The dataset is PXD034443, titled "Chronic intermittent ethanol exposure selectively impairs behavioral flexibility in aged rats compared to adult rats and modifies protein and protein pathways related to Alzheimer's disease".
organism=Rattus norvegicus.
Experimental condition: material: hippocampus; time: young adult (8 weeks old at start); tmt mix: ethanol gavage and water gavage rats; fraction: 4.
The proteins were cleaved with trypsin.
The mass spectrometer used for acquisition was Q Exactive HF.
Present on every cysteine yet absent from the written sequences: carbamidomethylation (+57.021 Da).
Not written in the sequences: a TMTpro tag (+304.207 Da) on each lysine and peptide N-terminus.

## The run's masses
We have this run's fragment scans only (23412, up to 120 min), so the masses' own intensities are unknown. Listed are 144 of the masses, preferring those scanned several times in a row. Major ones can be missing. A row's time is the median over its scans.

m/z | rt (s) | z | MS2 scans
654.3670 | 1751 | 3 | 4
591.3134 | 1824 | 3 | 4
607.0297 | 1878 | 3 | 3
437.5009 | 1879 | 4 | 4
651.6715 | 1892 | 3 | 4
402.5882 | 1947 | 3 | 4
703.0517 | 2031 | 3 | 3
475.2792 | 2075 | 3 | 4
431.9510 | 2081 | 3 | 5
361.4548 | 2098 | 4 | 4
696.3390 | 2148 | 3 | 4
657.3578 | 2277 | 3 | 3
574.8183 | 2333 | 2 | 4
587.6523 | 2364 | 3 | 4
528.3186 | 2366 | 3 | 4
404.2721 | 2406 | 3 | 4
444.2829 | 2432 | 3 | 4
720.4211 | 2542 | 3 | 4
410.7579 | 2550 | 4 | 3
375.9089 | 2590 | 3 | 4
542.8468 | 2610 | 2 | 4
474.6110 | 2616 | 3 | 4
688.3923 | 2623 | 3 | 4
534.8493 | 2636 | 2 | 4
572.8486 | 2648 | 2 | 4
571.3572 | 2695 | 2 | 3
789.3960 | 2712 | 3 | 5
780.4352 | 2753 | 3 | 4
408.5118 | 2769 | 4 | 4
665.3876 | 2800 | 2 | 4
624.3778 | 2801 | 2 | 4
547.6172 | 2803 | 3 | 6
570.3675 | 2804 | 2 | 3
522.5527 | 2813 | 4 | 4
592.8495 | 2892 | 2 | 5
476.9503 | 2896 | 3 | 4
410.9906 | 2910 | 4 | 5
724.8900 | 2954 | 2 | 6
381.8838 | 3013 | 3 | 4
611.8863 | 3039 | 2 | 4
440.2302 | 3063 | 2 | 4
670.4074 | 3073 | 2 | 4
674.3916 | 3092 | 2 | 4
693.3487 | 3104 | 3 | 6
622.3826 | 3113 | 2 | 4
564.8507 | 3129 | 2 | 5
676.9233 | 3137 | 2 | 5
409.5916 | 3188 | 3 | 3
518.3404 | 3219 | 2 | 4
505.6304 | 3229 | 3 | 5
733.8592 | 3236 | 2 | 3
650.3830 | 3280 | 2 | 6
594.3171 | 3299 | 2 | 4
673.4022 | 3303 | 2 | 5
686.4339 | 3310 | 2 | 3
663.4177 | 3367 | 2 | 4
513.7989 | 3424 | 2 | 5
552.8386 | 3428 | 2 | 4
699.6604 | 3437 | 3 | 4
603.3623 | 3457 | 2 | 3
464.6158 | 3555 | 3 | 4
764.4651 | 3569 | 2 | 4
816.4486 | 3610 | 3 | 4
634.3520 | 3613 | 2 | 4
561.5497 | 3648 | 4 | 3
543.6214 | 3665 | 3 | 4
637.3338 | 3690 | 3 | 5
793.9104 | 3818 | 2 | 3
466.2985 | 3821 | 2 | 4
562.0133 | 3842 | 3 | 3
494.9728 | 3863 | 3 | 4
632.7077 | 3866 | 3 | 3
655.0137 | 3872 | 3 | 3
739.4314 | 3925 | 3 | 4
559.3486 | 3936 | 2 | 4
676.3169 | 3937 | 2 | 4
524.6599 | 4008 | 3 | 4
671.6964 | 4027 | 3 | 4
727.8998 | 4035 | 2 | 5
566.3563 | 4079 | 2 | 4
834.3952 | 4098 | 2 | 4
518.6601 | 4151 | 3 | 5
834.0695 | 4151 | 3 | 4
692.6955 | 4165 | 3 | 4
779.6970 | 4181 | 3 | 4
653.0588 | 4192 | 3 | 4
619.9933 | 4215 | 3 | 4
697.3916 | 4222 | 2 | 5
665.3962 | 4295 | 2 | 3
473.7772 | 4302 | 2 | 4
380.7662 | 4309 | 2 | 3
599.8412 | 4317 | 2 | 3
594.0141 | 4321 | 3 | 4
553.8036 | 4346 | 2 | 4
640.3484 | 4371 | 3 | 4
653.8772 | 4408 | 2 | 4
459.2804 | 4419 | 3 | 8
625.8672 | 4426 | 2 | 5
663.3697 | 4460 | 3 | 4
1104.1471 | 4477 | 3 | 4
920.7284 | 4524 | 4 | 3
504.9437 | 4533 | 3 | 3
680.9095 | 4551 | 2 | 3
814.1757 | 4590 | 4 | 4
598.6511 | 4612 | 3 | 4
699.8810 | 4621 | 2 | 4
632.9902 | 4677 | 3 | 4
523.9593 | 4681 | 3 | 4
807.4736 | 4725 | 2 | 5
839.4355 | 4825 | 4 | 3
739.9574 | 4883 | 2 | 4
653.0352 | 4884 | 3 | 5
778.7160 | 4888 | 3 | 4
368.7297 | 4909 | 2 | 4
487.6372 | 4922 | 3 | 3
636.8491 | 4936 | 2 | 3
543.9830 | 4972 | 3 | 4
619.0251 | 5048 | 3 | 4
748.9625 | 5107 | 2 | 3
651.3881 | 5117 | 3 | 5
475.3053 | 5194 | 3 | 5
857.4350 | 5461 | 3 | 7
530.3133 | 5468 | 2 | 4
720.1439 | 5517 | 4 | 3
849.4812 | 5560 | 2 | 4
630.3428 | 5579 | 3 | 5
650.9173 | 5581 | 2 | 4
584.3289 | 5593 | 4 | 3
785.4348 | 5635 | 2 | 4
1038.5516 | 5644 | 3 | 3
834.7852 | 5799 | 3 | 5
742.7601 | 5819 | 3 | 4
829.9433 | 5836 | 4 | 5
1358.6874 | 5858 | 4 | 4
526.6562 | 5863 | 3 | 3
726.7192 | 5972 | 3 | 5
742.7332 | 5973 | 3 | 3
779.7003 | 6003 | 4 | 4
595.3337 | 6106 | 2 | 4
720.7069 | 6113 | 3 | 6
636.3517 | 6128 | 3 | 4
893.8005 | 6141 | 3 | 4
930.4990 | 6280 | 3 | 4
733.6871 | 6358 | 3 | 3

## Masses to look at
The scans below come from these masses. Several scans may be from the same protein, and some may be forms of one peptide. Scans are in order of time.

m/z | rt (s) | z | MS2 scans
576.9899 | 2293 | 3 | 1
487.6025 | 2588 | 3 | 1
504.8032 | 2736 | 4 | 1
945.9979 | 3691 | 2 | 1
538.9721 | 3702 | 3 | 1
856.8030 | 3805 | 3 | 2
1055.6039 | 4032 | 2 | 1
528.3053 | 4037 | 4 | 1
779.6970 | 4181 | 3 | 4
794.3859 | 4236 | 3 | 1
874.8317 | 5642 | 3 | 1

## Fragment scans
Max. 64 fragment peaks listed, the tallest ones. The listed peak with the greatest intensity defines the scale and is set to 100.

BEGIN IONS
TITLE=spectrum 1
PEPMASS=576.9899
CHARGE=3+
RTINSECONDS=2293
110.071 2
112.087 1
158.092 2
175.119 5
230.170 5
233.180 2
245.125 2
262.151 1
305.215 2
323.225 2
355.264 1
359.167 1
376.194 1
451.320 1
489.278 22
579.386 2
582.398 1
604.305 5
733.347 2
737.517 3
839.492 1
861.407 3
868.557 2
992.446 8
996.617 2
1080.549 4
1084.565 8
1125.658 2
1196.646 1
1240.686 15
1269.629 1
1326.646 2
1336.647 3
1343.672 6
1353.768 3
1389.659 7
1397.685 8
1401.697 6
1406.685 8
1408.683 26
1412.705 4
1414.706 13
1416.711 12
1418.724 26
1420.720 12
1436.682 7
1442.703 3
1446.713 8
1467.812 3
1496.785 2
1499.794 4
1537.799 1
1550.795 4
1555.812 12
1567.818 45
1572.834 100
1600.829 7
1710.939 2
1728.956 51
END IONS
Peptide: KMQEDLNSR
Confidence: almost certain
Other candidates: -
Source protein: Microtubule-actin cross-linking factor 1 (Macf1, D3ZHV2)
Peak annotations: 175.119 = y1, 262.151 = y2, 376.194 = y3, 489.278 = y4, 604.305 = y5, 733.347 = y6, 861.407 = y7, 992.446 = y8, 737.517 = b1, 868.557 = b2, 996.617 = b3, 1125.658 = b4, 1240.686 = b5, 1353.768 = b6, 1467.812 = b7, 158.092 = y1-NH3, 245.125 = y2-NH3, 359.167 = y3-NH3, 1728.956 = prec, 112.087 = imm(R-NH3), 305.215 = cleaved tag

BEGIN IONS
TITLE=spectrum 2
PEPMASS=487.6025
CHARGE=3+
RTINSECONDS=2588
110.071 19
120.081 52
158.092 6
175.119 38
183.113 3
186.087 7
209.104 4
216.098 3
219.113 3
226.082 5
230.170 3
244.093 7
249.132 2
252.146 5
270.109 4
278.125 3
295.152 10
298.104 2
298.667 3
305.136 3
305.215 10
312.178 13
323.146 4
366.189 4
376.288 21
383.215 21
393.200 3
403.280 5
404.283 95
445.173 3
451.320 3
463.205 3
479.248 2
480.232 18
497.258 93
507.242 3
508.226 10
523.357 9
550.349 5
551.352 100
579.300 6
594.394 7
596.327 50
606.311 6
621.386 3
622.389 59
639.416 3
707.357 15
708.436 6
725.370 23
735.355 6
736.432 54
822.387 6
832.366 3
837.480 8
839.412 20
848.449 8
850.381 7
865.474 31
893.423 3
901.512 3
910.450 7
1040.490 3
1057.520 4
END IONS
Peptide: VFANEVNAHR
Confidence: almost certain
Other candidates: -
Source protein: Microtubule-actin cross-linking factor 1 (Macf1, D3ZHV2)
Peak annotations: 175.119 = y1, 312.178 = y2, 383.215 = y3, 497.258 = y4, 249.132 = y4++, 596.327 = y5, 298.667 = y5++, 725.370 = y6, 839.412 = y7, 910.450 = y8, 1057.520 = y9, 404.283 = b1, 551.352 = b2, 622.389 = b3, 736.432 = b4, 865.474 = b5, 158.092 = y1-NH3, 295.152 = y2-NH3, 366.189 = y3-NH3, 479.248 = y4-H2O, 480.232 = y4-NH3, 579.300 = y5-NH3, 707.357 = y6-H2O, 822.387 = y7-NH3, 893.423 = y8-NH3, 1040.490 = y9-NH3, 848.449 = b5-NH3, 376.288 = a1, 523.357 = a2, 594.394 = a3, 708.436 = a4, 837.480 = a5, 186.087 = AN internal, 209.104 = AH internal, 216.098 = NE-CO internal, 219.113 = FA internal, 226.082 = NE-H2O internal, 244.093 = NE internal, 323.146 = NAH internal, 110.071 = imm(H), 120.081 = imm(F), 305.215 = cleaved tag

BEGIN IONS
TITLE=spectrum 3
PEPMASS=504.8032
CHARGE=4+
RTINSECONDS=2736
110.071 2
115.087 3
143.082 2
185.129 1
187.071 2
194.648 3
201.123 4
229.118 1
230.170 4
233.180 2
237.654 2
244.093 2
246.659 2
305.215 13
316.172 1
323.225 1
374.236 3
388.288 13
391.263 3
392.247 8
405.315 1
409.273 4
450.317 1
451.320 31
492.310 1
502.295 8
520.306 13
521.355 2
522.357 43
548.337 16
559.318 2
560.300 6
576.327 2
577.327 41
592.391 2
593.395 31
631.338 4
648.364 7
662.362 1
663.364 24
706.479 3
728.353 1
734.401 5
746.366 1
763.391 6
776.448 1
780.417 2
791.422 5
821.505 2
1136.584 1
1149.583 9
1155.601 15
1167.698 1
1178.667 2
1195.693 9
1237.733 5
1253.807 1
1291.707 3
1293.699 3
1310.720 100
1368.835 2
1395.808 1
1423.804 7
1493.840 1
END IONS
Peptide: SQGADKDLAAK
Confidence: almost certain
Other candidates: -
Source protein: Microtubule-actin cross-linking factor 1 (Macf1, D3ZHV2)
Peak annotations: 451.320 = y1, 522.357 = y2, 593.395 = y3, 706.479 = y4, 821.505 = y5, 1253.807 = y6, 1368.835 = y7, 392.247 = b1, 520.306 = b2, 577.327 = b3, 648.364 = b4, 763.391 = b5, 1195.693 = b6, 1310.720 = b7, 1423.804 = b8, 502.295 = b2-H2O, 559.318 = b3-H2O, 560.300 = b3-NH3, 631.338 = b4-NH3, 746.366 = b5-NH3, 1178.667 = b6-NH3, 1293.699 = b7-NH3, 492.310 = a2, 1167.698 = a6, 1395.808 = a8, 115.087 = AA-CO internal, 143.082 = AA internal, 185.129 = LA internal, 187.071 = AD internal, 201.123 = DL-CO internal, 229.118 = DL internal, 244.093 = GAD internal, 548.337 = DK internal, 663.364 = DKD internal, 734.401 = ADKD internal, 776.448 = DKDL internal, 305.215 = cleaved tag

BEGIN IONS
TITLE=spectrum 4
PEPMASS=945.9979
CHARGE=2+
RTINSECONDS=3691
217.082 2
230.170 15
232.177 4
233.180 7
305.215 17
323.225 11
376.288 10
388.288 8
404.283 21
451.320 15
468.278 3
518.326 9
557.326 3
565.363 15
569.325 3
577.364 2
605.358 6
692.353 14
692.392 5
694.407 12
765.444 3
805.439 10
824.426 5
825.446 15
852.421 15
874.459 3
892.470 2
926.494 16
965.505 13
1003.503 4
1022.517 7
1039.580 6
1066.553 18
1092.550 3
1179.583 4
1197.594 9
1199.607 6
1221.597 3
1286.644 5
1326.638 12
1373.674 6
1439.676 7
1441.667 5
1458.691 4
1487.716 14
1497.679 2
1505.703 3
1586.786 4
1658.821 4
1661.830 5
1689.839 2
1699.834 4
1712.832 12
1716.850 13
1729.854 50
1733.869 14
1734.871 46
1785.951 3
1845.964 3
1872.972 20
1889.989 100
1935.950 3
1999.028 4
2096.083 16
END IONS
Peptide: VNSSCLTMENK
Confidence: almost certain
Other candidates: -
Source protein: Microtubule-actin cross-linking factor 1 (Macf1, D3ZHV2)
Peak annotations: 451.320 = y1, 565.363 = y2, 694.407 = y3, 825.446 = y4, 926.494 = y5, 1039.580 = y6, 1199.607 = y7, 1286.644 = y8, 1373.674 = y9, 1487.716 = y10, 404.283 = b1, 518.326 = b2, 605.358 = b3, 692.392 = b4, 852.421 = b5, 965.505 = b6, 1066.553 = b7, 1197.594 = b8, 1326.638 = b9, 1179.583 = b8-H2O, 376.288 = a1, 577.364 = a3, 824.426 = a5, 305.215 = cleaved tag
Another precursor seems to contribute: GNSELSEAENMDTPPDDESKEGAGEQK, charge 4, m/z 944.96; its peaks: 692.353 = b4, 765.444 = y4, 805.439 = b5, 892.470 = b6, 1092.550 = b8, 1221.597 = b9, 1785.951 = y11

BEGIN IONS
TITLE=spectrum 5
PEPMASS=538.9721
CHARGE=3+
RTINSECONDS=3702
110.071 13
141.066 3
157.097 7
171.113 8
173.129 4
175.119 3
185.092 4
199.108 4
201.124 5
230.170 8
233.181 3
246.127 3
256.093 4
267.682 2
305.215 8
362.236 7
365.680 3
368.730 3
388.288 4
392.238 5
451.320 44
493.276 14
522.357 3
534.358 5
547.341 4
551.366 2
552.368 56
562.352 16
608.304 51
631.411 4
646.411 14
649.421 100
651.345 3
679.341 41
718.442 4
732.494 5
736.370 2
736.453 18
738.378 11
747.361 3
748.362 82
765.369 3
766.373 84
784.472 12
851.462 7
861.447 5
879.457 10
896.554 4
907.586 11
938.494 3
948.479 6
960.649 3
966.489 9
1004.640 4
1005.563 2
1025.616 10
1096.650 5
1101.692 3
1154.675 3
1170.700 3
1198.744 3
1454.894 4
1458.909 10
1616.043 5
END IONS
Peptide: GMDASLSPTK
Confidence: almost certain
Other candidates: -
Source protein: Microtubule-actin cross-linking factor 1 (Macf1, D3ZHV2)
Peak annotations: 451.320 = y1, 552.368 = y2, 649.421 = y3, 736.453 = y4, 368.730 = y4++, 362.236 = b1, 493.276 = b2, 608.304 = b3, 679.341 = b4, 766.373 = b5, 879.457 = b6, 966.489 = b7, 534.358 = y2-H2O, 267.682 = y2-H2O++, 631.411 = y3-H2O, 718.442 = y4-H2O, 748.362 = b5-H2O, 861.447 = b6-H2O, 948.479 = b7-H2O, 651.345 = a4, 738.378 = a5, 851.462 = a6, 938.494 = a7, 157.097 = SP-CO internal, 171.113 = PT-CO internal, 173.129 = SL-CO internal, 185.092 = SP internal, 199.108 = PT internal, 201.124 = SL internal, 305.215 = cleaved tag

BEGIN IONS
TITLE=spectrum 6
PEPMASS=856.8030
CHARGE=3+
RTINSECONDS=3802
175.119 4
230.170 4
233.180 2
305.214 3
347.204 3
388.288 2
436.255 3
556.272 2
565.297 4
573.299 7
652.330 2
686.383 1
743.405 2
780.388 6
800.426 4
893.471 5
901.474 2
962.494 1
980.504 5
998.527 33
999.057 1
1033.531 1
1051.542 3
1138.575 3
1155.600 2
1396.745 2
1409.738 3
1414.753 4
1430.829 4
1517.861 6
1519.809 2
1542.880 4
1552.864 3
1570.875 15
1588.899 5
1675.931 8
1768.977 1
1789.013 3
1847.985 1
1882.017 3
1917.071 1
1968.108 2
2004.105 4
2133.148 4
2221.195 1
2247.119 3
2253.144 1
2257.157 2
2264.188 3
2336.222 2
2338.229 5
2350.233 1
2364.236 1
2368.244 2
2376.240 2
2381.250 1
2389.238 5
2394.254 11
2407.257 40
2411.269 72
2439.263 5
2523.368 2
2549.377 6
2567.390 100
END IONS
Peptide: MESQLSASKPTGGLPETAR
Confidence: almost certain
Other candidates: -
Source protein: Microtubule-actin cross-linking factor 1 (Macf1, D3ZHV2)
Peak annotations: 175.119 = y1, 347.204 = y3, 573.299 = y5, 686.383 = y6, 743.405 = y7, 800.426 = y8, 901.474 = y9, 998.527 = y10, 1430.829 = y11, 1517.861 = y12, 1588.899 = y13, 1675.931 = y14, 1789.013 = y15, 1917.071 = y16, 2004.105 = y17, 2133.148 = y18, 436.255 = b1, 565.297 = b2, 652.330 = b3, 780.388 = b4, 893.471 = b5, 980.504 = b6, 1051.542 = b7, 1138.575 = b8, 1570.875 = b9, 1768.977 = b11, 556.272 = y5-NH3, 962.494 = b6-H2O, 1033.531 = b7-H2O, 1552.864 = b9-H2O, 1542.880 = a9, 305.214 = cleaved tag

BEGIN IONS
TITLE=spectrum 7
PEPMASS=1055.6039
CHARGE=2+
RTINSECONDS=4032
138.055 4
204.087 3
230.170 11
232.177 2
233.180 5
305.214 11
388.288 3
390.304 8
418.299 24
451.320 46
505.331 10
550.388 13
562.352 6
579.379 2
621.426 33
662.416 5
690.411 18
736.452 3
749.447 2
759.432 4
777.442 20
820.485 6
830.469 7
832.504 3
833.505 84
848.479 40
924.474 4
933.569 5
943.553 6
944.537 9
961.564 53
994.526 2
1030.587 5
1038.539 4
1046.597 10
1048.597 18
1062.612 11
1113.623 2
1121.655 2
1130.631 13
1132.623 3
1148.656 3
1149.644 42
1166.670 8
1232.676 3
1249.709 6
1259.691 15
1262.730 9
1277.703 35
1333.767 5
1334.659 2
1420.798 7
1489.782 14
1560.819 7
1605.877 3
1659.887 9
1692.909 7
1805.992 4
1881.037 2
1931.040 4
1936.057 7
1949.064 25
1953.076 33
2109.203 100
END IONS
Peptide: LSGQSAISTQPDAVK
Confidence: almost certain
Other candidates: -
Source protein: Microtubule-actin cross-linking factor 1 (Macf1, D3ZHV2)
Peak annotations: 451.320 = y1, 550.388 = y2, 621.426 = y3, 736.452 = y4, 833.505 = y5, 1062.612 = y7, 1262.730 = y9, 1333.767 = y10, 1420.798 = y11, 1605.877 = y13, 1692.909 = y14, 418.299 = b1, 505.331 = b2, 562.352 = b3, 690.411 = b4, 777.442 = b5, 848.479 = b6, 961.564 = b7, 1048.597 = b8, 1149.644 = b9, 1277.703 = b10, 1489.782 = b12, 1560.819 = b13, 1659.887 = b14, 759.432 = b5-H2O, 830.469 = b6-H2O, 943.553 = b7-H2O, 944.537 = b7-NH3, 1030.587 = b8-H2O, 1132.623 = b9-NH3, 1259.691 = b10-H2O, 390.304 = a1, 662.416 = a4, 749.447 = a5, 820.485 = a6, 933.569 = a7, 1121.655 = a9, 1249.709 = a10, 1046.597 = prec-H2O++, 305.214 = cleaved tag

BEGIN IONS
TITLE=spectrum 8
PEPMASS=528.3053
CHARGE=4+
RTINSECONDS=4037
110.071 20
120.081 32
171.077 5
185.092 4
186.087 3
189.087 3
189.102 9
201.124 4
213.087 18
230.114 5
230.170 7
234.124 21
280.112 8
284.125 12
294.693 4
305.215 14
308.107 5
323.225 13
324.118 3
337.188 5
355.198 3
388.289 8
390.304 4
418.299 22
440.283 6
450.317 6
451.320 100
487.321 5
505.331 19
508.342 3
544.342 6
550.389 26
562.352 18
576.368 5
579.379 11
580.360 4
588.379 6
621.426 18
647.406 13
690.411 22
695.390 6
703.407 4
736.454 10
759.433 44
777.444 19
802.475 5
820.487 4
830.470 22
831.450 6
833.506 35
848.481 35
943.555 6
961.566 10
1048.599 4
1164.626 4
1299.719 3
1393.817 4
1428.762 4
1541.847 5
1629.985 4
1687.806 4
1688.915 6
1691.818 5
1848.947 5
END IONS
The same neutral mass as scan 7, at another charge and at about the same time. Shared peaks include that scan's b6, b7, b8, y1, y2, y3, y4 and y5.
Peptide: LSGQSAISTQPDAVK
Confidence: almost certain
Other candidates: -
Source protein: Microtubule-actin cross-linking factor 1 (Macf1, D3ZHV2)
Peak annotations: 451.320 = y1, 550.389 = y2, 621.426 = y3, 736.454 = y4, 833.506 = y5, 418.299 = b1, 505.331 = b2, 562.352 = b3, 690.411 = b4, 777.444 = b5, 848.481 = b6, 961.566 = b7, 1048.599 = b8, 487.321 = b2-H2O, 544.342 = b3-H2O, 759.433 = b5-H2O, 830.470 = b6-H2O, 831.450 = b6-NH3, 943.555 = b7-H2O, 390.304 = a1, 820.487 = a6, 171.077 = ST-H2O internal, 185.092 = PD-CO internal, 186.087 = GQ internal, 189.087 = ST internal, 201.124 = IS internal, 213.087 = PD internal, 230.114 = TQ internal, 284.125 = PDA internal, 305.215 = cleaved tag

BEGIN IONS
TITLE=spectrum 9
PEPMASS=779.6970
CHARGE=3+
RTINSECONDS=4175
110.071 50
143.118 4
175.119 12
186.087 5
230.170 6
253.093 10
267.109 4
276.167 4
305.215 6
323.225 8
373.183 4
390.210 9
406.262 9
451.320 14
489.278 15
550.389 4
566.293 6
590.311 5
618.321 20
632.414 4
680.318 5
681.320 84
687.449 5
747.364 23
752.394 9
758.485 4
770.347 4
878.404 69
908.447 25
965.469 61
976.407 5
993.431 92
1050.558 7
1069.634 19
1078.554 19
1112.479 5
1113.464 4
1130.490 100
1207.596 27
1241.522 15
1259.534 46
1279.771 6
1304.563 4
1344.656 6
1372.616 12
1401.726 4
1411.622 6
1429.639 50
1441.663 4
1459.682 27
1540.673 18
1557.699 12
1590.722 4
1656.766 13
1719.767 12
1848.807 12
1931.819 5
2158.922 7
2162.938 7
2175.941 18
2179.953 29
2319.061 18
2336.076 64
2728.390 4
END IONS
Peptide: TCDVQGLEHDMEEVNTR
Confidence: almost certain
Other candidates: -
Source protein: Microtubule-actin cross-linking factor 1 (Macf1, D3ZHV2)
Peak annotations: 175.119 = y1, 276.167 = y2, 390.210 = y3, 489.278 = y4, 618.321 = y5, 747.364 = y6, 878.404 = y7, 993.431 = y8, 1130.490 = y9, 1259.534 = y10, 1372.616 = y11, 1429.639 = y12, 1557.699 = y13, 1656.766 = y14, 1931.819 = y16, 406.262 = b1, 566.293 = b2, 681.320 = b3, 908.447 = b5, 965.469 = b6, 1078.554 = b7, 1207.596 = b8, 1344.656 = b9, 1459.682 = b10, 1590.722 = b11, 1719.767 = b12, 1848.807 = b13, 373.183 = y3-NH3, 976.407 = y8-NH3, 1112.479 = y9-H2O, 1113.464 = y9-NH3, 1241.522 = y10-H2O, 1411.622 = y12-H2O, 1540.673 = y13-NH3, 770.347 = y13-H2O++, 1441.663 = b10-H2O, 1050.558 = a7, 186.087 = QG internal, 253.093 = HD internal, 267.109 = EH internal, 110.071 = imm(H), 305.215 = cleaved tag

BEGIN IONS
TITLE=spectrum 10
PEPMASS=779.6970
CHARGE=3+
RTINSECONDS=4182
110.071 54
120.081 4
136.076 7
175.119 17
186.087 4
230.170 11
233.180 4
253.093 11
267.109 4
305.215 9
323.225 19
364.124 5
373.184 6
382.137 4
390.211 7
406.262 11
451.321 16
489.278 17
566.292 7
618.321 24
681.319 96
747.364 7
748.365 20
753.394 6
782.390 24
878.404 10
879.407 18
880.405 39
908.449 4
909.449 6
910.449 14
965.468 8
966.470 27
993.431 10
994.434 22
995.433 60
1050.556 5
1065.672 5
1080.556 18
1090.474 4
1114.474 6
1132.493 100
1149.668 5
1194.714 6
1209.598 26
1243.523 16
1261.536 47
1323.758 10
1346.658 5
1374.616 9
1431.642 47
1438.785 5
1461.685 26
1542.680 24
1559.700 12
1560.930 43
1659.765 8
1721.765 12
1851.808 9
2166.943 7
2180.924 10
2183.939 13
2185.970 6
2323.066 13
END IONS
The same precursor as scan 9 and at about the same time. The peaks in common include scan 9's b6, y1, y3, y4, y5, y6, y7 and y8.
Peptide: TCDVQGLEHDMEEVNTR
Confidence: almost certain
Other candidates: -
Source protein: Microtubule-actin cross-linking factor 1 (Macf1, D3ZHV2)
Peak annotations: 175.119 = y1, 390.211 = y3, 489.278 = y4, 618.321 = y5, 747.364 = y6, 878.404 = y7, 993.431 = y8, 406.262 = b1, 566.292 = b2, 681.319 = b3, 908.449 = b5, 965.468 = b6, 373.184 = y3-NH3, 364.124 = EHD-H2O internal, 382.137 = EHD internal, 110.071 = imm(H), 305.215 = cleaved tag

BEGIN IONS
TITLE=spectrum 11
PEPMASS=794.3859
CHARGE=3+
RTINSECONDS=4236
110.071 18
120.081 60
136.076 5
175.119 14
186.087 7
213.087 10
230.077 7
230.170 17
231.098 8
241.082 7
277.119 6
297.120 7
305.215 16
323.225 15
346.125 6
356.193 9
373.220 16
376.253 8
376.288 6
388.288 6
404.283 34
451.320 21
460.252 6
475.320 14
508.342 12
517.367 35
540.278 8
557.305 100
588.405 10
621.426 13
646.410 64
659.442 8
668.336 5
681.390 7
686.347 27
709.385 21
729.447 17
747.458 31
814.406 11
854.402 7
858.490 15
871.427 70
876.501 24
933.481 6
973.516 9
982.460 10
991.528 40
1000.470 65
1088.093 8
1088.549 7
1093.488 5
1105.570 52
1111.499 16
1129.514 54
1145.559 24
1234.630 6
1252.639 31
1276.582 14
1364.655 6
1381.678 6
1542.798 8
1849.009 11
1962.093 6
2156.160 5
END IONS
Peptide: VLETEN[Deamidated]NFEEGQEPSPTR
Confidence: highly likely
Other candidates: -
Source protein: Microtubule-actin cross-linking factor 1 (Macf1, D3ZHV2)
Peak annotations: 175.119 = y1, 373.220 = y3, 460.252 = y4, 557.305 = y5, 686.347 = y6, 814.406 = y7, 871.427 = y8, 1000.470 = y9, 1129.514 = y10, 1276.582 = y11, 404.283 = b1, 517.367 = b2, 646.410 = b3, 747.458 = b4, 876.501 = b5, 991.528 = b6, 1105.570 = b7, 1252.639 = b8, 1381.678 = b9, 356.193 = y3-NH3, 540.278 = y5-NH3, 668.336 = y6-H2O, 854.402 = y8-NH3, 982.460 = y9-H2O, 1111.499 = y10-H2O, 729.447 = b4-H2O, 858.490 = b5-H2O, 973.516 = b6-H2O, 1088.549 = b7-NH3, 1234.630 = b8-H2O, 1364.655 = b9-NH3, 376.288 = a1, 186.087 = GQ internal, 213.087 = ET-H2O internal, 230.077 = N[Deamidated]N internal, 231.098 = ET internal, 277.119 = FE internal, 346.125 = TEN[Deamidated] internal, 120.081 = imm(F), 305.215 = cleaved tag

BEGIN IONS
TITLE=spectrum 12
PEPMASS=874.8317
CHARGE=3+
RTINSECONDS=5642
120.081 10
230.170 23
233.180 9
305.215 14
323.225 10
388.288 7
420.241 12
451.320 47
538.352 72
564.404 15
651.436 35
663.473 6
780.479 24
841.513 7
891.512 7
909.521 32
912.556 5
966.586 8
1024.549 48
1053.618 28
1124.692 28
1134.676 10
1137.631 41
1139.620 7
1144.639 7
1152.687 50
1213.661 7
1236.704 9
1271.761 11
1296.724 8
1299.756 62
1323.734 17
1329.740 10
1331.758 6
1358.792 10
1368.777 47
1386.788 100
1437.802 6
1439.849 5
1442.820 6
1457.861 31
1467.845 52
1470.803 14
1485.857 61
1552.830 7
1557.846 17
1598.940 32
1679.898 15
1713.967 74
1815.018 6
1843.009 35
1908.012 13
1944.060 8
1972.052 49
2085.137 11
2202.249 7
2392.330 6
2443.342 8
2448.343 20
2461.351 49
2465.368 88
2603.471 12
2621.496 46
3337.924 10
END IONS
Peptide: DKNSVFSVLDEEISK
Confidence: almost certain
Other candidates: -
Source protein: Microtubule-actin cross-linking factor 1 (Macf1, D3ZHV2)
Peak annotations: 451.320 = y1, 538.352 = y2, 651.436 = y3, 780.479 = y4, 909.521 = y5, 1024.549 = y6, 1137.631 = y7, 1236.704 = y8, 1323.734 = y9, 1470.803 = y10, 420.241 = b1, 966.586 = b3, 1053.618 = b4, 1152.687 = b5, 1299.756 = b6, 1386.788 = b7, 1485.857 = b8, 1598.940 = b9, 1713.967 = b10, 1843.009 = b11, 1972.052 = b12, 2085.137 = b13, 891.512 = y5-H2O, 1552.830 = y11-NH3, 1134.676 = b5-H2O, 1368.777 = b7-H2O, 1467.845 = b8-H2O, 1124.692 = a5, 1271.761 = a6, 1358.792 = a7, 1457.861 = a8, 1815.018 = a11, 1944.060 = a12, 120.081 = imm(F), 305.215 = cleaved tag

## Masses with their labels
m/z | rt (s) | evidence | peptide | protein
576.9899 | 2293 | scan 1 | KMQEDLNSR | Macf1
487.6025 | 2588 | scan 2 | VFANEVNAHR | Macf1
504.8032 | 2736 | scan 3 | SQGADKDLAAK | Macf1
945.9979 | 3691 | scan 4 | VNSSCLTMENK | Macf1
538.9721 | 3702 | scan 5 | GMDASLSPTK | Macf1
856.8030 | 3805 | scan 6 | MESQLSASKPTGGLPETAR | Macf1
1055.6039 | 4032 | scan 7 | LSGQSAISTQPDAVK | Macf1
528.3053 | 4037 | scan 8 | LSGQSAISTQPDAVK | Macf1
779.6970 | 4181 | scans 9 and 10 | TCDVQGLEHDMEEVNTR | Macf1
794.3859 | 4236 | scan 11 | VLETEN[Deamidated]NFEEGQEPSPTR | Macf1
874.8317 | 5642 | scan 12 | DKNSVFSVLDEEISK | Macf1

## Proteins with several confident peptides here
- Scans 1, 2, 3, 4, 5, 6, 7, 8, 9, 10, 11 and 12: 10 peptides of Microtubule-actin cross-linking factor 1 (Macf1, D3ZHV2). These scans cover residues 1209-1223, 1882-1899, 2423-2432, 2482-2490, 2644-2658, 3045-3055, 3241-3257, 4004-4014, 4393-4411 and 4529-4538 of its 5430 residues.